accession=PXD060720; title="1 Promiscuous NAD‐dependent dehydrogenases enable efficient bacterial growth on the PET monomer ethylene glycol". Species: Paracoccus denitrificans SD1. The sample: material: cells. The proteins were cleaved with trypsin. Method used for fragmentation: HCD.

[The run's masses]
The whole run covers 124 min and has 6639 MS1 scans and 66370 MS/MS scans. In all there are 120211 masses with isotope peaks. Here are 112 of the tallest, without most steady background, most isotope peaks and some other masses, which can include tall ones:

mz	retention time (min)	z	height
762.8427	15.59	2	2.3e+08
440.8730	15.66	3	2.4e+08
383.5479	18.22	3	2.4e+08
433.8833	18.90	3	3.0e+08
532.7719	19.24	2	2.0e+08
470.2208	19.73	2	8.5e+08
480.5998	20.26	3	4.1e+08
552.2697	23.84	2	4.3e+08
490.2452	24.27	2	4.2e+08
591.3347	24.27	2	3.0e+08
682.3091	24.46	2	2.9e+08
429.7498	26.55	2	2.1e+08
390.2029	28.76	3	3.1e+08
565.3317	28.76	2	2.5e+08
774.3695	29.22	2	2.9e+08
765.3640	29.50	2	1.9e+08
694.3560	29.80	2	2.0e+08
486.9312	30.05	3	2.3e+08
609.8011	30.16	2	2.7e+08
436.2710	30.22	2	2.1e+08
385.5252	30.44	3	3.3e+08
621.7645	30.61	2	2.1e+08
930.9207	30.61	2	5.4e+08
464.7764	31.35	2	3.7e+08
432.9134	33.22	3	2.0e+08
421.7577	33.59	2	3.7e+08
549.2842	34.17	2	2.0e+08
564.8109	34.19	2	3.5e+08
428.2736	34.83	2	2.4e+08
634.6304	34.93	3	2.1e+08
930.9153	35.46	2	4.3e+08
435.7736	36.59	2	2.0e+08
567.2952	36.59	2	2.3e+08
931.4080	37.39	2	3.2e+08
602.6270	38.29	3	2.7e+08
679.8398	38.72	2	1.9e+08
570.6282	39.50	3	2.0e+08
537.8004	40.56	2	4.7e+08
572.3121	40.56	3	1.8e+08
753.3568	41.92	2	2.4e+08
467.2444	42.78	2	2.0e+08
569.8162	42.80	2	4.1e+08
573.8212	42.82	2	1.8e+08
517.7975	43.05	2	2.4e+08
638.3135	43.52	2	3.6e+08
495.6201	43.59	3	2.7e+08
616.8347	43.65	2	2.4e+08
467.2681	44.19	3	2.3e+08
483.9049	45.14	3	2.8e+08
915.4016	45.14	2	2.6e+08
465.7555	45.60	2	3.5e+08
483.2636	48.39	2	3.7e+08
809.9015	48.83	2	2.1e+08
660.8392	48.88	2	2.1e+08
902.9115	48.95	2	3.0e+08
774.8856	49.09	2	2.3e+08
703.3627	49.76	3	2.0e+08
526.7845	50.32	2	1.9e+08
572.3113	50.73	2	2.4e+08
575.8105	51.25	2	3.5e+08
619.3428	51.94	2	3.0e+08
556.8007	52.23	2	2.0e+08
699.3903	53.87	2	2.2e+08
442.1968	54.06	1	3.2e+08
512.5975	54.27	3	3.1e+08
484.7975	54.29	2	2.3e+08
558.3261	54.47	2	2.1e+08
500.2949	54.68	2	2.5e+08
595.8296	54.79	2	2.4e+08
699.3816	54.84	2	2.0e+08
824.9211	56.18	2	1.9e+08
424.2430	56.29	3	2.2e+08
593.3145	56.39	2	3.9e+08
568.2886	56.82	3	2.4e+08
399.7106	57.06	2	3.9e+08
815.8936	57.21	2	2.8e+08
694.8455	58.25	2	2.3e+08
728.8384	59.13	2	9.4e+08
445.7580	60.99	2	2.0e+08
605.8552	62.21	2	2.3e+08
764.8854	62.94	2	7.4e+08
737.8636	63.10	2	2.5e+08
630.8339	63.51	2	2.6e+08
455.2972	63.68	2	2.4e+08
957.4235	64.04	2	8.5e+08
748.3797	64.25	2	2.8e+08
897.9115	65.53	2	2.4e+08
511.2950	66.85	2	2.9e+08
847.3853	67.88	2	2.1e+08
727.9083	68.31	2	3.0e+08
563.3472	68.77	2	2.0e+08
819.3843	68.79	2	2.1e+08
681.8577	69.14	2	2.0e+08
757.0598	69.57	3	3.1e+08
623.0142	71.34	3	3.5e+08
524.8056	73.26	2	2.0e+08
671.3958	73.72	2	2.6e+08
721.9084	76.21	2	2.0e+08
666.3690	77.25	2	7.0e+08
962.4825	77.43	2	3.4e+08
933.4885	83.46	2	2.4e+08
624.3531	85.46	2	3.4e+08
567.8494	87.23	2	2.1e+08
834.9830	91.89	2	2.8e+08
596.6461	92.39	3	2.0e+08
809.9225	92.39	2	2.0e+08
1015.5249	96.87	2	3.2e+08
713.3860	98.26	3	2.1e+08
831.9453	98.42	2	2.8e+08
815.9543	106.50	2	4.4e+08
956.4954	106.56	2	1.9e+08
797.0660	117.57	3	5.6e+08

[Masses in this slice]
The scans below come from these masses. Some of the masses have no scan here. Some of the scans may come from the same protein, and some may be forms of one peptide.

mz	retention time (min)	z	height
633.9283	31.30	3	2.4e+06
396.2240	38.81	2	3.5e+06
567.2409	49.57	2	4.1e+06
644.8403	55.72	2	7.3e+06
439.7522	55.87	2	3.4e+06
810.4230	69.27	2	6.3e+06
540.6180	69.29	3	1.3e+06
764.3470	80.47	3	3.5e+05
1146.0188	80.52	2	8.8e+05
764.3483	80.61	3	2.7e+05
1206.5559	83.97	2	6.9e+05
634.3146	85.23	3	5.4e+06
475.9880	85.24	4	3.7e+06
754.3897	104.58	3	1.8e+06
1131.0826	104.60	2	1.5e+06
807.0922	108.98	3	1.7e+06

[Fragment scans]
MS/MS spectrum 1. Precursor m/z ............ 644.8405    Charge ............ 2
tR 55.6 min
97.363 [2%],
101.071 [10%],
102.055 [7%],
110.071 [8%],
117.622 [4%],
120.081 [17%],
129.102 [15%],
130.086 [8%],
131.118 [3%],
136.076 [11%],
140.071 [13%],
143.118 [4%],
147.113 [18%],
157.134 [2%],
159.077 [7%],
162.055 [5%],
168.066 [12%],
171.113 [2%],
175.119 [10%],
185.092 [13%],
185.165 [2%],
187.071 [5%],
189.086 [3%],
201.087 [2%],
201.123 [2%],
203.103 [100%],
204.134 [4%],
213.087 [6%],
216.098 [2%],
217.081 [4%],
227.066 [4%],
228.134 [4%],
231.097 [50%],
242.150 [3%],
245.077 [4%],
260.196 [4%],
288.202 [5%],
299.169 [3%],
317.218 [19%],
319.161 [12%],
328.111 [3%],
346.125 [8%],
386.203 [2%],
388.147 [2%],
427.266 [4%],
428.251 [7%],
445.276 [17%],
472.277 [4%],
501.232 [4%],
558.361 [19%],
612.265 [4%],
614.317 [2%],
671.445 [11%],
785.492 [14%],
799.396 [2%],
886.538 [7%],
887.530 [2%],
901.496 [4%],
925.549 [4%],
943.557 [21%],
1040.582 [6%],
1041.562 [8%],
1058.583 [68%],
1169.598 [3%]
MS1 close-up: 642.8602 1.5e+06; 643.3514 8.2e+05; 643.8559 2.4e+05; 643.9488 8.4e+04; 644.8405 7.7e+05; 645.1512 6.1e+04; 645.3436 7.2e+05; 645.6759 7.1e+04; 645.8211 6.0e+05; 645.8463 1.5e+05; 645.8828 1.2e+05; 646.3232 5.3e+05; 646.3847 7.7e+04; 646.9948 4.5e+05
Plausible peptides:
1. TEDGTNLLQGLK (prob. 99%)
From: Glycine--tRNA ligase beta subunit (glyS, A1AZF8)
Labelled peaks: Q immonium (101.07), E immonium (102.06), y1-H2O (129.10), y1-NH3 (130.09), internal GL-CO (143.12), y1 (147.11), internal GT (159.08), internal GL (171.11), a2 (203.10), b2-H2O (213.09), internal TN (216.10), internal ED-CO (217.08), internal ED-H2O (227.07), internal NL (228.13), b2 (231.10), internal LQ (242.15), internal ED (245.08), y2 (260.20), internal LQG (299.17), y3 (317.22), b3-H2O (328.11), b3 (346.13), internal GTNL (386.20), internal DGTN (388.15), y4-H2O (427.27), y4-NH3 (428.25), y4 (445.28), y9^2 (472.28), y5 (558.36), y6 (671.45), y7 (785.49), y8 (886.54), y9-H2O (925.55), y9 (943.56), y10-H2O (1040.58), y10-NH3 (1041.56), y10 (1058.58)

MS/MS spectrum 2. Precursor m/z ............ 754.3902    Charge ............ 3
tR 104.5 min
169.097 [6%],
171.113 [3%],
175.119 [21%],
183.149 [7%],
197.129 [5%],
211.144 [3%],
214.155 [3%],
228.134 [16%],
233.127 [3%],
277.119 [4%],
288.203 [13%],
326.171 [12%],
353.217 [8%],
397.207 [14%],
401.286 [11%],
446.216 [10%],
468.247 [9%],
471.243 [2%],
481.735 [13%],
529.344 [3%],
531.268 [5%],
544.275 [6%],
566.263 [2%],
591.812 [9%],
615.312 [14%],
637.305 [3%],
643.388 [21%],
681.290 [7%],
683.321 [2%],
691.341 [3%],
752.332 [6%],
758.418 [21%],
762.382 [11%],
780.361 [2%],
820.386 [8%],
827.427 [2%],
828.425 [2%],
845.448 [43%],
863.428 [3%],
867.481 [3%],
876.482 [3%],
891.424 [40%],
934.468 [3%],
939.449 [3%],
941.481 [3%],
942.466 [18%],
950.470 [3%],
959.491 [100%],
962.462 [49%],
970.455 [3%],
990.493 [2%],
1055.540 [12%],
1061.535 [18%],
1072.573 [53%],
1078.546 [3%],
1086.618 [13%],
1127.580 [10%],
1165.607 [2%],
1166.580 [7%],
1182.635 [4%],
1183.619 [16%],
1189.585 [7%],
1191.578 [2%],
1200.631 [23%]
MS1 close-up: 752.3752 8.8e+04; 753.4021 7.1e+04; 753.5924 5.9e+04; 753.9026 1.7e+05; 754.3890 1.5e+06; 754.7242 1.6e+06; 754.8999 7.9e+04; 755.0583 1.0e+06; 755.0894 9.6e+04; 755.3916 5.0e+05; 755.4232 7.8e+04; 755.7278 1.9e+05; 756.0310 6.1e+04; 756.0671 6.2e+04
Plausible peptides:
1. APIDAFFEAVQINSDNQILR (prob. 99%)
From: Glycine--tRNA ligase beta subunit (glyS, A1AZF8)
Labelled peaks: b2 (169.10), internal AV (171.11), y1 (175.12), internal PI-CO (183.15), internal PI (211.14), internal VQ (228.13), internal FE (277.12), y2 (288.20), internal PID (326.17), b4 (397.21), y3 (401.29), b5 (468.25), y8-H2O^2 (471.24), y4 (529.34), internal PIDAF (544.28), y10-H2O^2 (591.81), b6 (615.31), y5 (643.39), internal PIDAFF (691.34), y6 (758.42), b7 (762.38), y7-NH3 (828.43), y7 (845.45), a8 (863.43), b8 (891.42), a9 (934.47), y8-H2O (941.48), y8-NH3 (942.47), y8 (959.49), b9 (962.46), y17^2 (990.49), y9-NH3 (1055.54), b10 (1061.54), y9 (1072.57), b11 (1189.59), y10 (1200.63)

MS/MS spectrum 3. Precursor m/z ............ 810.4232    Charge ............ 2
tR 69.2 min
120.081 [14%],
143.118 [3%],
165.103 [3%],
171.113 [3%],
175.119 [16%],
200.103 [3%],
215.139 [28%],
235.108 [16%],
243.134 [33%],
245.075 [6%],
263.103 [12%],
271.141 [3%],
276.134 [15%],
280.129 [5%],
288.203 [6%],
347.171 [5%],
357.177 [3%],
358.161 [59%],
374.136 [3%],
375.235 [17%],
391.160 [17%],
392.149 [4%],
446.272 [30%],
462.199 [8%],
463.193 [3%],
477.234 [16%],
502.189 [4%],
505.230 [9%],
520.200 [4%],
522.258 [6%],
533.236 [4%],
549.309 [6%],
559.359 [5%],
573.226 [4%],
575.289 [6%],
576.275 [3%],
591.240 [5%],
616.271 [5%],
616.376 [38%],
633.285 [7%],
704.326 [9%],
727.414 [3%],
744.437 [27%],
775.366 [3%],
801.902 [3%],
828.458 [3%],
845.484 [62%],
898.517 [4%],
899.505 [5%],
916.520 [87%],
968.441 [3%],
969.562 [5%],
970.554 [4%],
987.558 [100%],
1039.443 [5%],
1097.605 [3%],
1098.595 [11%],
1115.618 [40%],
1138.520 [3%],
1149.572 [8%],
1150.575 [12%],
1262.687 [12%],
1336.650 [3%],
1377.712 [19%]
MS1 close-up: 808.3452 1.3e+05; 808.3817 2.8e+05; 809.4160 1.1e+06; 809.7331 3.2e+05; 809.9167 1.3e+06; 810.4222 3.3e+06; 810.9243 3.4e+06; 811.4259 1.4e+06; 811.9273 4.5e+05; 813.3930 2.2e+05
Plausible peptides:
1. LEDFQAATQGIASLR (prob. 99%)
From: Glycine--tRNA ligase beta subunit (glyS, A1AZF8)
Labelled peaks: F immonium (120.08), internal GI-CO (143.12), internal GI (171.11), y1 (175.12), internal QA (200.10), a2 (215.14), internal DF-CO (235.11), b2 (243.13), internal ED (245.08), internal DF (263.10), internal QAA (271.14), internal FQ (276.13), y2 (288.20), internal FQA (347.17), b3 (358.16), y3 (375.24), internal DFQ (391.16), y4 (446.27), internal DFQA (462.20), a4 (477.23), b4 (505.23), internal EDFQ (520.20), y11-H2O^2 (549.31), y5 (559.36), y6 (616.38), b5 (633.29), b6 (704.33), y7-NH3 (727.41), y7 (744.44), b7 (775.37), y8-NH3 (828.46), y8 (845.48), y9-H2O (898.52), y9 (916.52), y10 (987.56), y11-H2O (1097.61), y11-NH3 (1098.60), y11 (1115.62), y12 (1262.69), y13 (1377.71)

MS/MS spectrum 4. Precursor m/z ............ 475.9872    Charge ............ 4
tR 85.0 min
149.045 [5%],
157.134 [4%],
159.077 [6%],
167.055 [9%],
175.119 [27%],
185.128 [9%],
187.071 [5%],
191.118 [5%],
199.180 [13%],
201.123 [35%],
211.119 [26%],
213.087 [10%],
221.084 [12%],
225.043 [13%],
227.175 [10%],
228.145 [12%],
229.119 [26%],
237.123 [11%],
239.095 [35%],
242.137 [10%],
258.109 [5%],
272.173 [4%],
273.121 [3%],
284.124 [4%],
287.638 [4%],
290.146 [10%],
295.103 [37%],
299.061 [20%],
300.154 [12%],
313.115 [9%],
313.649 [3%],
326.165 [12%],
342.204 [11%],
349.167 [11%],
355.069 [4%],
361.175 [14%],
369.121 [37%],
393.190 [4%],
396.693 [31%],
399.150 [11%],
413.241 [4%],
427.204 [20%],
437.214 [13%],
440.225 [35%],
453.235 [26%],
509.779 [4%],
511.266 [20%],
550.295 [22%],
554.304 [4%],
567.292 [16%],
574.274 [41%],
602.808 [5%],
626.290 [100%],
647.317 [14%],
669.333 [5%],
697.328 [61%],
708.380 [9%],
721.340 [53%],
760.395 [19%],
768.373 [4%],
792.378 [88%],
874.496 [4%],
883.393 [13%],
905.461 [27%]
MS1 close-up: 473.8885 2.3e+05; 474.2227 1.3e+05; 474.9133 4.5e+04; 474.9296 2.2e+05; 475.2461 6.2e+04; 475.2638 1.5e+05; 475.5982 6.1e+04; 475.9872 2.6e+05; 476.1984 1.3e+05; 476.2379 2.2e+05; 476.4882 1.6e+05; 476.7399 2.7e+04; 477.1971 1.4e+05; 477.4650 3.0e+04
Plausible peptides:
1. ARPDADAADLLAFFHDR (prob. 99%)
From: Glycine--tRNA ligase beta subunit (glyS, A1AZF8)
Labelled peaks: internal LA-CO (157.13), internal DA-CO (159.08), y1 (175.12), internal LA (185.13), internal DA (187.07), internal LL-CO (199.18), internal DL-CO (201.12), b2-NH3 (211.12), internal PD (213.09), internal LL (227.18), b2 (228.15), internal DL (229.12), internal ADA (258.11), y2-NH3 (273.12), internal PDA (284.12), y4^2 (287.64), y2 (290.15), internal ADL (300.15), b6^2 (313.65), internal DLL (342.20), b7^2 (349.17), y5^2 (361.18), y6^2 (396.69), internal PDAD (399.15), internal ADLL (413.24), y3 (427.20), b4 (440.23), y7^2 (453.24), y8^2 (509.78), b5 (511.27), y9^2 (567.29), y4 (574.27), y10^2 (602.81), b6 (626.29), a7 (669.33), b7 (697.33), y5 (721.34), y6 (792.38), b9 (883.39), y7 (905.46)

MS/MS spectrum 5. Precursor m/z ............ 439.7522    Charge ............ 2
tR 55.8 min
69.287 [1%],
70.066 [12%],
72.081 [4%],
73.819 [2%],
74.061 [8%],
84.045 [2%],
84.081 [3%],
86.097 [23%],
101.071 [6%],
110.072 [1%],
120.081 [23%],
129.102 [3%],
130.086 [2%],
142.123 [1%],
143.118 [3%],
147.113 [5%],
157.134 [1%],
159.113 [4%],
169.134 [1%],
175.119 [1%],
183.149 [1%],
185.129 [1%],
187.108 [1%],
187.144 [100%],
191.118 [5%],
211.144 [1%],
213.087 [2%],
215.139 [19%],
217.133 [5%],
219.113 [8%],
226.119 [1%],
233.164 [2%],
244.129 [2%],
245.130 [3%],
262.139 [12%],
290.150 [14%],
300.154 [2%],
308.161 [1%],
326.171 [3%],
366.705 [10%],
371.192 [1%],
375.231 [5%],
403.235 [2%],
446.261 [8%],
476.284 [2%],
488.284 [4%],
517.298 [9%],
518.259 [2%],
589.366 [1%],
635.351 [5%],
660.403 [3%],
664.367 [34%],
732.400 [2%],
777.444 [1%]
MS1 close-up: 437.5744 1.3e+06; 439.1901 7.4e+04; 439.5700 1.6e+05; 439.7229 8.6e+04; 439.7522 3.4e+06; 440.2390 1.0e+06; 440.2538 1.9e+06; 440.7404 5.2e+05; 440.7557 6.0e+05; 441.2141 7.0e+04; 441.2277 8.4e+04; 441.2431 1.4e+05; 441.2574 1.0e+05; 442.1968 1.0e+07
Plausible peptides:
1. TLFAALDK (prob. 99%)
From: Glycine--tRNA ligase beta subunit (glyS, A1AZF8)
Labelled peaks: a1 (74.06), K-NH3 immonium (84.08), L/I immonium (86.10), F immonium (120.08), y1-H2O (129.10), y1-NH3 (130.09), y1 (147.11), internal AL-CO (157.13), internal AL (185.13), a2 (187.14), b2 (215.14), y2-H2O (244.13), y2 (262.14), internal ALD (300.15), internal AALD (371.19), y4 (446.26), y5 (517.30), y6 (664.37), y7 (777.44)
Likely interfering peptide: AFALSLTR, 2+, precursor 439.76. Ions: y1 (175.12), b2 (219.11), b3 (290.15), b4 (403.24), y4 (476.28), y5 (589.37), y6 (660.40)

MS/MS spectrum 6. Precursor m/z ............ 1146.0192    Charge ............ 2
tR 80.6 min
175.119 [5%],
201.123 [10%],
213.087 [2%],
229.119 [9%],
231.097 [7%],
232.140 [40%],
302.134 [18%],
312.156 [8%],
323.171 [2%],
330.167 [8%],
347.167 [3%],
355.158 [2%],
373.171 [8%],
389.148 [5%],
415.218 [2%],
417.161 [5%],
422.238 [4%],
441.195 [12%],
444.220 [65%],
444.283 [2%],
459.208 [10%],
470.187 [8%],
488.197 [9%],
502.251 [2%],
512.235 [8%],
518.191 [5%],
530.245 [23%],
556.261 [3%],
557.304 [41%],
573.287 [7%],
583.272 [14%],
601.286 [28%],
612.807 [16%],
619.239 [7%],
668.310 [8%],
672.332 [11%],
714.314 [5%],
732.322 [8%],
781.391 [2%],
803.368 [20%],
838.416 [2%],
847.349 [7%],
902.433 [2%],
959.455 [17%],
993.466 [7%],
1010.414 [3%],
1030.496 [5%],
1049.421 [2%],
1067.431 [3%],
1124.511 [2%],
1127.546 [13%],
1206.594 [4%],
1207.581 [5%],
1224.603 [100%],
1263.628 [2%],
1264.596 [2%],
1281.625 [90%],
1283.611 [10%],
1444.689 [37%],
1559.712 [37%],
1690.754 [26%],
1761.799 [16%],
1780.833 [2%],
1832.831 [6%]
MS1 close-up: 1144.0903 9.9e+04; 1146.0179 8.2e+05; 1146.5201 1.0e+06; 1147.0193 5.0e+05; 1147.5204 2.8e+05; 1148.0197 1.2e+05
Plausible peptides:
1. DITEAAMDYGPPAGVMDLPDGR (prob. 99%)
From: Lipoprotein (Pden_4092, A1B9G4)
Labelled peaks: y1 (175.12), a2 (201.12), internal PD (213.09), b2 (229.12), internal TE (231.10), y2 (232.14), internal TEA (302.13), b3-H2O (312.16), internal GPPA (323.17), b3 (330.17), y3 (347.17), internal TEAA (373.17), internal AAMD (389.15), internal ITEA (415.22), internal PPAGV (422.24), b4-H2O (441.20), y4 (444.22), b4 (459.21), a5 (502.25), b5-H2O (512.24), b5 (530.25), y5 (557.30), a6 (573.29), b6-H2O (583.27), b6 (601.29), y12^2 (612.81), y6 (672.33), b7-H2O (714.31), b7 (732.32), y7 (803.37), b8 (847.35), y8 (902.43), y9 (959.46), b9 (1010.41), y10 (1030.50), b10-H2O (1049.42), b10 (1067.43), y11 (1127.55), y12-H2O (1206.59), y12-NH3 (1207.58), y12 (1224.60), y13-NH3 (1264.60), y13 (1281.63), y14 (1444.69), y15 (1559.71), y16 (1690.75), y17 (1761.80), y18 (1832.83)

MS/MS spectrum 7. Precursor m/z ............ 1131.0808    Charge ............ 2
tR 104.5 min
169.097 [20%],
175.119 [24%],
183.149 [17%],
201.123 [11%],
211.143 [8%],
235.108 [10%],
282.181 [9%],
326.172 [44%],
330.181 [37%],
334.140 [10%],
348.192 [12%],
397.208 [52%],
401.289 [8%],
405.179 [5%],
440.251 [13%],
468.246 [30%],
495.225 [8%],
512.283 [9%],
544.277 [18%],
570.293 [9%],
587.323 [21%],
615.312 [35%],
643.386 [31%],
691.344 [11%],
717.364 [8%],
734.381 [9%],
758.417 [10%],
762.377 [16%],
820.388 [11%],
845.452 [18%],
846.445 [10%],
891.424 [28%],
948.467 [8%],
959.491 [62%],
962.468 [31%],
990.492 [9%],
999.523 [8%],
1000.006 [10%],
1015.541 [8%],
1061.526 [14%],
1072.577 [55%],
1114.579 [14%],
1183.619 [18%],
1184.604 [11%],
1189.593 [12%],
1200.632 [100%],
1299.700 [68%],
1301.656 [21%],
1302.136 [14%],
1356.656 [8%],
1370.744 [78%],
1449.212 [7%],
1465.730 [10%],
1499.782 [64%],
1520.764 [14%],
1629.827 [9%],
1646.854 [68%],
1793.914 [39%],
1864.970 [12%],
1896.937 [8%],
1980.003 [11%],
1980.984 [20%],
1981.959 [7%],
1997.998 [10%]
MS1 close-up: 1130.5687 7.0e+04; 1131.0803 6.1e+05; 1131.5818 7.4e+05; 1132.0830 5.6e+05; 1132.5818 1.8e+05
Same neutral mass as scan 2, at another charge and at about the same time. Recurring here: scan 2's y3, y5, y6, y7, y8, y9, y10 and y17^2.
Plausible peptides:
1. APIDAFFEAVQINSDNQILR (prob. 99%)
From: Glycine--tRNA ligase beta subunit (glyS, A1AZF8)
Labelled peaks: b2 (169.10), y1 (175.12), internal PI-CO (183.15), internal PI (211.14), b3 (282.18), internal PID (326.17), internal DAF (334.14), b4 (397.21), y3 (401.29), a5 (440.25), b5 (468.25), internal AFFE (495.23), internal PIDAF (544.28), a6 (587.32), b6 (615.31), y5 (643.39), internal PIDAFF (691.34), y6 (758.42), b7 (762.38), y7 (845.45), b8 (891.42), y8 (959.49), b9 (962.47), y17^2 (990.49), b10 (1061.53), y9 (1072.58), y10-NH3 (1183.62), b11 (1189.59), y10 (1200.63), y11 (1299.70), y12 (1370.74), y13 (1499.78), y14-NH3 (1629.83), y14 (1646.85), y15 (1793.91), y16 (1864.97), y17 (1980.00)

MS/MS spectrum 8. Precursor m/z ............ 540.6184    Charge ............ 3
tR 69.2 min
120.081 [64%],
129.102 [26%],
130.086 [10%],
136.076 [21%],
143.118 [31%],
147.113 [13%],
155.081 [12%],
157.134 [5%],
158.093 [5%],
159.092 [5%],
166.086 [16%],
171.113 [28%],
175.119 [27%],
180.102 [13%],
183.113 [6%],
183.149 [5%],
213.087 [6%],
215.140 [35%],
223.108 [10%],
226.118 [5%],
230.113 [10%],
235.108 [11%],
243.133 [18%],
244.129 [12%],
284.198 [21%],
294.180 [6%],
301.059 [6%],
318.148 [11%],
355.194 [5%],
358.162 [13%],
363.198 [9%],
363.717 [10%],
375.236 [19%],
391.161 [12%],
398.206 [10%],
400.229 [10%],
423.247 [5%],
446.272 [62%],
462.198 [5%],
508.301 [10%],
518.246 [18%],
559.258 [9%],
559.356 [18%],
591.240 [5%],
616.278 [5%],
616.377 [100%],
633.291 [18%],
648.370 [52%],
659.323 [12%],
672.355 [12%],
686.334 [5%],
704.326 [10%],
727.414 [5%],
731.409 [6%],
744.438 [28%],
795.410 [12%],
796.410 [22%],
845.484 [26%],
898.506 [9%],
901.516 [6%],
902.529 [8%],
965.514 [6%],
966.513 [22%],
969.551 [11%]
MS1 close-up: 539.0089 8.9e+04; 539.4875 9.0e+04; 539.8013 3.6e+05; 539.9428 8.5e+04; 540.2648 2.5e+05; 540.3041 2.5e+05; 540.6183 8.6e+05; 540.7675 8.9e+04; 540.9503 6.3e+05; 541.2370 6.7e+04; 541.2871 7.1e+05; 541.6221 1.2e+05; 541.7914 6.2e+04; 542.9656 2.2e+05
Same neutral mass as scan 3, in a different charge state and at about the same time. Shared peaks include scan 3's b6, y1, y3, y4, y5, y6, y7 and y8.
Plausible peptides:
1. LEDFQAATQGIASLR (prob. 99%)
From: Glycine--tRNA ligase beta subunit (glyS, A1AZF8)
Labelled peaks: F immonium (120.08), y1-NH3 (158.09), y1 (175.12), a2 (215.14), internal AAT-H2O (226.12), internal TQ (230.11), b2 (243.13), internal AAT (244.13), b3 (358.16), y7-H2O^2 (363.72), y3 (375.24), internal DFQ (391.16), y8^2 (423.25), y4 (446.27), internal DFQA (462.20), y5 (559.36), y6 (616.38), b5 (633.29), b6 (704.33), y7-NH3 (727.41), y7 (744.44), y8 (845.48), y9-H2O (898.51), y10-H2O (969.55)
Likely interfering peptide: IGIM[Oxidation]PGSIFK, 2+, precursor 539.80. Ions: y1 (147.11), b2 (171.11), b3 (284.20), y2 (294.18), y6 (648.37), y7 (795.41), y9 (965.51)

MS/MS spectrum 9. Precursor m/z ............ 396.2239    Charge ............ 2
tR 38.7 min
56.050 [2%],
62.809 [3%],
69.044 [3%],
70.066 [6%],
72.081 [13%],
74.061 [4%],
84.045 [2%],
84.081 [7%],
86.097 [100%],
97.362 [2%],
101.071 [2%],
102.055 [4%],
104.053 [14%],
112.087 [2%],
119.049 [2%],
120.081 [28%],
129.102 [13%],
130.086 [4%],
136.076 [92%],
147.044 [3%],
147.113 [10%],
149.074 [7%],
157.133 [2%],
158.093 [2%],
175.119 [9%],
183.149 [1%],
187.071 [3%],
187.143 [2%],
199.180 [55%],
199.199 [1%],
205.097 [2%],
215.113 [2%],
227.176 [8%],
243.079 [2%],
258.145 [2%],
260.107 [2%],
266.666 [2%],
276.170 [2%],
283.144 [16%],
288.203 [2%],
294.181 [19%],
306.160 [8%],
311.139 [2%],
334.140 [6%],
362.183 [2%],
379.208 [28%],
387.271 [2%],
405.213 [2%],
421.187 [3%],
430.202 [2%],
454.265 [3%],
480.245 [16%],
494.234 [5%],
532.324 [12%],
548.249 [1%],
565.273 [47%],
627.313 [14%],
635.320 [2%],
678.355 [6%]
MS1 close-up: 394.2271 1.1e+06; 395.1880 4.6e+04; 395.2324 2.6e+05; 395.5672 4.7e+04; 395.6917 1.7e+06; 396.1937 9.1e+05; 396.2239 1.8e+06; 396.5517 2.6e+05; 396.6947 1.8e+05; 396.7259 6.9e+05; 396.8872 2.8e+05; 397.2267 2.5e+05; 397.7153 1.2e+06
Plausible peptides:
1. LIADFGR (prob. 99%)
From: Glycine--tRNA ligase beta subunit (glyS, A1AZF8)
Labelled peaks: L/I immonium (86.10), R-NH3 immonium (112.09), F immonium (120.08), y1-NH3 (158.09), y1 (175.12), internal AD (187.07), a2 (199.18), internal FG (205.10), y2-NH3 (215.11), b2 (227.18), internal ADF (334.14), y3-NH3 (362.18), y3 (379.21), y4 (494.23), y5-NH3 (548.25), y5 (565.27), y6 (678.36)

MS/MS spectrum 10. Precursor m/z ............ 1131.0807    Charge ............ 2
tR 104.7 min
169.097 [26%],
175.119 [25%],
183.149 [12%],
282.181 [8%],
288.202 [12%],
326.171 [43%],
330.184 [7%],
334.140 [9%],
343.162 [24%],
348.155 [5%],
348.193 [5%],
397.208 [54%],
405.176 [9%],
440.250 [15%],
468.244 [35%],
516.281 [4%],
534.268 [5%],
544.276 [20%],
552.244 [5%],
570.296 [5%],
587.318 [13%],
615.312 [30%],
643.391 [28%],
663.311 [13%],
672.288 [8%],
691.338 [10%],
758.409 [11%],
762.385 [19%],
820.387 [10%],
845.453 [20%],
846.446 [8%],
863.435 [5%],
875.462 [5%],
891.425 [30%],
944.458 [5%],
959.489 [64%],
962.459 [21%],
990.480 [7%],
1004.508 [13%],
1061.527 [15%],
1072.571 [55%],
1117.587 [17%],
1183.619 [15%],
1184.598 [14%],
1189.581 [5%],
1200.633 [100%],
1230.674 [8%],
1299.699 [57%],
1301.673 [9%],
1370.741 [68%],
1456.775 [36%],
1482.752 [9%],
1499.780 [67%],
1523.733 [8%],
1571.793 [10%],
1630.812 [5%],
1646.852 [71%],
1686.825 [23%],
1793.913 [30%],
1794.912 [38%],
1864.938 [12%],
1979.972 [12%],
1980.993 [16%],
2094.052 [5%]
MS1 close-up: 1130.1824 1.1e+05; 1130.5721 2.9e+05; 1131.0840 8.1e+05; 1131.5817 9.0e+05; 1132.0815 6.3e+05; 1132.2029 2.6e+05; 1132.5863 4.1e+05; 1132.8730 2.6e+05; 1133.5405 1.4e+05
The same precursor as scan 7 and at about the same time. The peaks in common include that scan's y10, y11, y12, y13, y14, y15, y16 and y17.
Plausible peptides:
1. APIDAFFEAVQINSDNQILR (prob. 99%)
From: Glycine--tRNA ligase beta subunit (glyS, A1AZF8)
Labelled peaks: b2 (169.10), y1 (175.12), b3 (282.18), y2 (288.20), internal PID (326.17), internal DAF (334.14), internal FEA (348.16), b4 (397.21), a5 (440.25), b5 (468.24), internal PIDAF (544.28), a6 (587.32), b6 (615.31), y5 (643.39), y6 (758.41), b7 (762.39), y7 (845.45), b8 (891.43), b9-H2O (944.46), y8 (959.49), b9 (962.46), b10 (1061.53), y9 (1072.57), b11 (1189.58), y10 (1200.63), y11 (1299.70), y12 (1370.74), y13-NH3 (1482.75), y13 (1499.78), y14 (1646.85), y15 (1793.91), y15 M+1 (1794.91), y16 (1864.94), y17 (1979.97)

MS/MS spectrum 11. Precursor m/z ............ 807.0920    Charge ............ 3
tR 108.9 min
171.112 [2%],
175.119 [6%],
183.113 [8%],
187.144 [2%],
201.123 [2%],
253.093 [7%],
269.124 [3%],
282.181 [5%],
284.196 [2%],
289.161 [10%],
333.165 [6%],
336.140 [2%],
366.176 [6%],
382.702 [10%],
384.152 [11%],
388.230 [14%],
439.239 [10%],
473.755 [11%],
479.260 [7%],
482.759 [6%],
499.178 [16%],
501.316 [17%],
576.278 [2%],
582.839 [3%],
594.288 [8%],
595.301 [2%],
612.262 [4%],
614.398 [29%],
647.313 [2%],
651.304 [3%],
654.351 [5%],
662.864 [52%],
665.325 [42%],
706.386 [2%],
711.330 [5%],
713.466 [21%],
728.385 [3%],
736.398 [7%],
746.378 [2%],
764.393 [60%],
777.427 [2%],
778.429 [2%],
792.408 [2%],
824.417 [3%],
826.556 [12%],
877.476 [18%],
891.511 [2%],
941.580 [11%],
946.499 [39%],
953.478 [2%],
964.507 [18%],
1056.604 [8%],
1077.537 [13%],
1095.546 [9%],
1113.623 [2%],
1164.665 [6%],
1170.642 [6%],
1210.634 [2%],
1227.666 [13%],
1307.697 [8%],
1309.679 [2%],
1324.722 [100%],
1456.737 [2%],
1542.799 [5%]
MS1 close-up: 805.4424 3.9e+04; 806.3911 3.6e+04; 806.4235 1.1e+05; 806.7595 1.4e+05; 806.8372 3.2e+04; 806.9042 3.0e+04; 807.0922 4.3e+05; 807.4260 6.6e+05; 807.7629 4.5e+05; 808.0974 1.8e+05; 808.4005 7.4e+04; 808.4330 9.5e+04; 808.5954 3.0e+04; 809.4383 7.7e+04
Plausible peptides:
1. HDIIDAVLSMPGNDDLVLLVNR (prob. 99%)
From: Glycine--tRNA ligase beta subunit (glyS, A1AZF8)
Labelled peaks: internal AV (171.11), y1 (175.12), internal LS-H2O (183.11), internal LS (201.12), b2 (253.09), internal PGN (269.12), internal AVL (284.20), y2 (289.16), b6^2 (333.17), b3 (366.18), b7^2 (382.70), internal PGND (384.15), y3 (388.23), b8^2 (439.24), b9-H2O^2 (473.76), b4 (479.26), b9^2 (482.76), internal PGNDD (499.18), y4 (501.32), b5-H2O (576.28), b5 (594.29), internal PGNDDL (612.26), y5 (614.40), b6-H2O (647.31), y12-NH3^2 (654.35), y12^2 (662.86), b6 (665.33), y6 (713.47), y13^2 (728.39), a7 (736.40), b7-H2O (746.38), b7 (764.39), y7 (826.56), b8 (877.48), y8 (941.58), b9-H2O (946.50), b9 (964.51), y9 (1056.60), b10-H2O (1077.54), b10 (1095.55), y10 (1170.64), y11-NH3 (1210.63), y11 (1227.67), y12-NH3 (1307.70), y12 (1324.72), y14 (1542.80)

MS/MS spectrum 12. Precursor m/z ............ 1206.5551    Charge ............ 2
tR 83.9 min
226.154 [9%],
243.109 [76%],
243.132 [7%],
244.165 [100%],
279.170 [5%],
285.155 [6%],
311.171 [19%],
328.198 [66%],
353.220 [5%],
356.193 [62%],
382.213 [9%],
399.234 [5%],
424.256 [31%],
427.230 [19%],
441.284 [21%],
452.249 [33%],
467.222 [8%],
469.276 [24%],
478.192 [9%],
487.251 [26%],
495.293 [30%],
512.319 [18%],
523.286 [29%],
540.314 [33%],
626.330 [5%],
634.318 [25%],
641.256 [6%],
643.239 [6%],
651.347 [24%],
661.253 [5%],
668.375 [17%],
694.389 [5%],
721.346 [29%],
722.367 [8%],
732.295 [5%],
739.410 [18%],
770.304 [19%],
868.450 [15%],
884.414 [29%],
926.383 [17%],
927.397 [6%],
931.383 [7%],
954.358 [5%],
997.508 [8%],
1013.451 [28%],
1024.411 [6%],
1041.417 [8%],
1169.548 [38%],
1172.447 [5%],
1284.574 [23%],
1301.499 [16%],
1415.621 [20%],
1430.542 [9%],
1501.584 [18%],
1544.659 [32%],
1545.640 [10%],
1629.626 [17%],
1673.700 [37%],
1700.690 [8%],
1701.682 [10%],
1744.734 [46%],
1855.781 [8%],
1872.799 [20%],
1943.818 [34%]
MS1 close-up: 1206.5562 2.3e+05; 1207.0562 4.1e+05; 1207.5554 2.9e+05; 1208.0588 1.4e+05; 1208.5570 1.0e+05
Plausible peptides:
1. AGNILAQAEEMDGVEYSFGADPK (prob. 99%)
From: Glycine--tRNA ligase beta subunit (glyS, A1AZF8)
Labelled peaks: y2-H2O (226.15), b3 (243.11), y2 (244.17), internal GNI (285.16), a4 (328.20), b4 (356.19), a5 (441.28), b5-NH3 (452.25), b5 (469.28), y5 (487.25), a6 (512.32), b6-NH3 (523.29), b6 (540.31), y6 (634.32), b7-NH3 (651.35), b7 (668.38), y7 (721.35), b8 (739.41), b9 (868.45), y8 (884.41), y9 (1013.45), y11 (1169.55), y12 (1284.57), y13 (1415.62), y14 (1544.66), y15 (1673.70), y16 (1744.73), y17-NH3 (1855.78), y17 (1872.80), y18 (1943.82)

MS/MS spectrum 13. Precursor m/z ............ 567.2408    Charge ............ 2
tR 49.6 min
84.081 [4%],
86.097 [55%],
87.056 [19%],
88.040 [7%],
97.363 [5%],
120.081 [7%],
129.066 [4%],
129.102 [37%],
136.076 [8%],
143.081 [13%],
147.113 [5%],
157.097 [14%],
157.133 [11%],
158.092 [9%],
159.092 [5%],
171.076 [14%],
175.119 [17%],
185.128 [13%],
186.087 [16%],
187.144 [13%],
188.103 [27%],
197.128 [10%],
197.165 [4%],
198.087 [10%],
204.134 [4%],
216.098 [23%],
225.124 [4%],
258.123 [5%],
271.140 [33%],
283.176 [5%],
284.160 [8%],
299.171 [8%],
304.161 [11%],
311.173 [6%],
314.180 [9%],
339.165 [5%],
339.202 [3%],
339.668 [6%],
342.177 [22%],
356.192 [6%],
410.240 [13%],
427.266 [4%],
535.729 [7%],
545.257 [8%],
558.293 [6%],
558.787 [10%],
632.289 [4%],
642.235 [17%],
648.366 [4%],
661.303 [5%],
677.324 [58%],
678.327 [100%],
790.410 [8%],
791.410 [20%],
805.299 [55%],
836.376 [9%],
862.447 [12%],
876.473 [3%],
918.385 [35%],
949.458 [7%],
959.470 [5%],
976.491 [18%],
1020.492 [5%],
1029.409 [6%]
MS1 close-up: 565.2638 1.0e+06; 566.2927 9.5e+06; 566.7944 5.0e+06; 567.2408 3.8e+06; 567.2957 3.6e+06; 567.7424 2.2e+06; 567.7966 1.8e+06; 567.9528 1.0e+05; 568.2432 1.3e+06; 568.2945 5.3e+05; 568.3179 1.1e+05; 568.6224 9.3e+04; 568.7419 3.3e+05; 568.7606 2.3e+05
Plausible peptides: no peptide assigned

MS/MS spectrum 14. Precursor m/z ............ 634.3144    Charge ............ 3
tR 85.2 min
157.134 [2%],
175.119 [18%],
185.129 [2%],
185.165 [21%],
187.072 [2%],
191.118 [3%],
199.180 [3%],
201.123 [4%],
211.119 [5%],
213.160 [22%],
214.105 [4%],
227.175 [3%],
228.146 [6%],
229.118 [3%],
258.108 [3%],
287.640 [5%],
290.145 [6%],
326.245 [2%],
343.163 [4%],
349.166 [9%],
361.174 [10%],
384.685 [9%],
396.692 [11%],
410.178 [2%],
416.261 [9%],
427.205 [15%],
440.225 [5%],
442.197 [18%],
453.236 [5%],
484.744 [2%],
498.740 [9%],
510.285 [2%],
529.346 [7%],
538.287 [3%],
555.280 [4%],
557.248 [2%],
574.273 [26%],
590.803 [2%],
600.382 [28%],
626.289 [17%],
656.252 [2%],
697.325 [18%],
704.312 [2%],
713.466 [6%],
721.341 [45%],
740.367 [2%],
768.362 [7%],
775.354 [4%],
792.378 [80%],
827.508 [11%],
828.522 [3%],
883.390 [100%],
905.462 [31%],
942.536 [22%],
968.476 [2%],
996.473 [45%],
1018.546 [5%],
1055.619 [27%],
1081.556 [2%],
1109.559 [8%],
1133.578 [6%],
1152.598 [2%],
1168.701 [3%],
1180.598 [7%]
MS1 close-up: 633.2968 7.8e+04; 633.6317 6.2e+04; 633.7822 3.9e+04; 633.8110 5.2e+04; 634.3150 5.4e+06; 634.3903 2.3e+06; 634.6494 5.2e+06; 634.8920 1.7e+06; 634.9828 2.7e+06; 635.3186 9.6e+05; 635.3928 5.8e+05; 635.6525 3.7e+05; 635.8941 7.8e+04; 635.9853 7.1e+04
The same neutral mass as scan 4, in a different charge state and at about the same time. The peaks in common include scan 4's y4, y4^2, y5, y5^2, y6, y6^2, y7 and y7^2.
Plausible peptides:
1. ARPDADAADLLAFFHDR (prob. 99%)
From: Glycine--tRNA ligase beta subunit (glyS, A1AZF8)
Labelled peaks: internal LA-CO (157.13), y1 (175.12), internal LA (185.13), internal DA (187.07), internal LL-CO (199.18), internal DL-CO (201.12), b2-NH3 (211.12), y3^2 (214.11), internal LL (227.18), b2 (228.15), internal DL (229.12), internal ADA (258.11), y4^2 (287.64), y2 (290.15), b7^2 (349.17), y5^2 (361.17), b8^2 (384.69), y6^2 (396.69), y3-NH3 (410.18), y3 (427.21), b4 (440.23), b9^2 (442.20), y7^2 (453.24), b10^2 (498.74), b11^2 (555.28), y4-NH3 (557.25), y4 (574.27), b12^2 (590.80), b6 (626.29), b7 (697.33), y5-NH3 (704.31), y5 (721.34), a8 (740.37), b8 (768.36), y6-NH3 (775.35), y6 (792.38), b9 (883.39), y7 (905.46), a10 (968.48), b10 (996.47), y8 (1018.55), a11 (1081.56), b11 (1109.56), y9 (1133.58), a12 (1152.60), b12 (1180.60)

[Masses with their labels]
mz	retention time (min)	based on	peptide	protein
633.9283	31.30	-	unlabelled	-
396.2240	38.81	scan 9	LIADFGR	glyS
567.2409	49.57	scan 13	unlabelled	-
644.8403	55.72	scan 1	TEDGTNLLQGLK	glyS
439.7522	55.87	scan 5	TLFAALDK	glyS
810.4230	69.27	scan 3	LEDFQAATQGIASLR	glyS
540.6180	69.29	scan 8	LEDFQAATQGIASLR	glyS
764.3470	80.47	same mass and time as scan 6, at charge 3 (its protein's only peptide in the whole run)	DITEAAMDYGPPAGVMDLPDGR	Lipoprotein (A1B9G4) (rests on one peptide)
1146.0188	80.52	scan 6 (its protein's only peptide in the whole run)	DITEAAMDYGPPAGVMDLPDGR	Lipoprotein (A1B9G4) (rests on one peptide)
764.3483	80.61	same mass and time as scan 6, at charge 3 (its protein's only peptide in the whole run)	DITEAAMDYGPPAGVMDLPDGR	Lipoprotein (A1B9G4) (rests on one peptide)
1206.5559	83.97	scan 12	AGNILAQAEEMDGVEYSFGADPK	glyS
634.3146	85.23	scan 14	ARPDADAADLLAFFHDR	glyS
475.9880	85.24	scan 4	ARPDADAADLLAFFHDR	glyS
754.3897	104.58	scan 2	APIDAFFEAVQINSDNQILR	glyS
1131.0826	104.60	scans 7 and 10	APIDAFFEAVQINSDNQILR	glyS
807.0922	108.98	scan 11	HDIIDAVLSMPGNDDLVLLVNR	glyS

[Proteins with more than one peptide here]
- Scans 1, 2, 3, 4, 5, 7, 8, 9, 10, 11, 12 and 14: 8 peptides of Glycine--tRNA ligase beta subunit (glyS, A1AZF8). These scans cover residues 505-521, 533-554, 564-575, 577-599, 608-615, 626-660 and 676-682 of its 685 residues.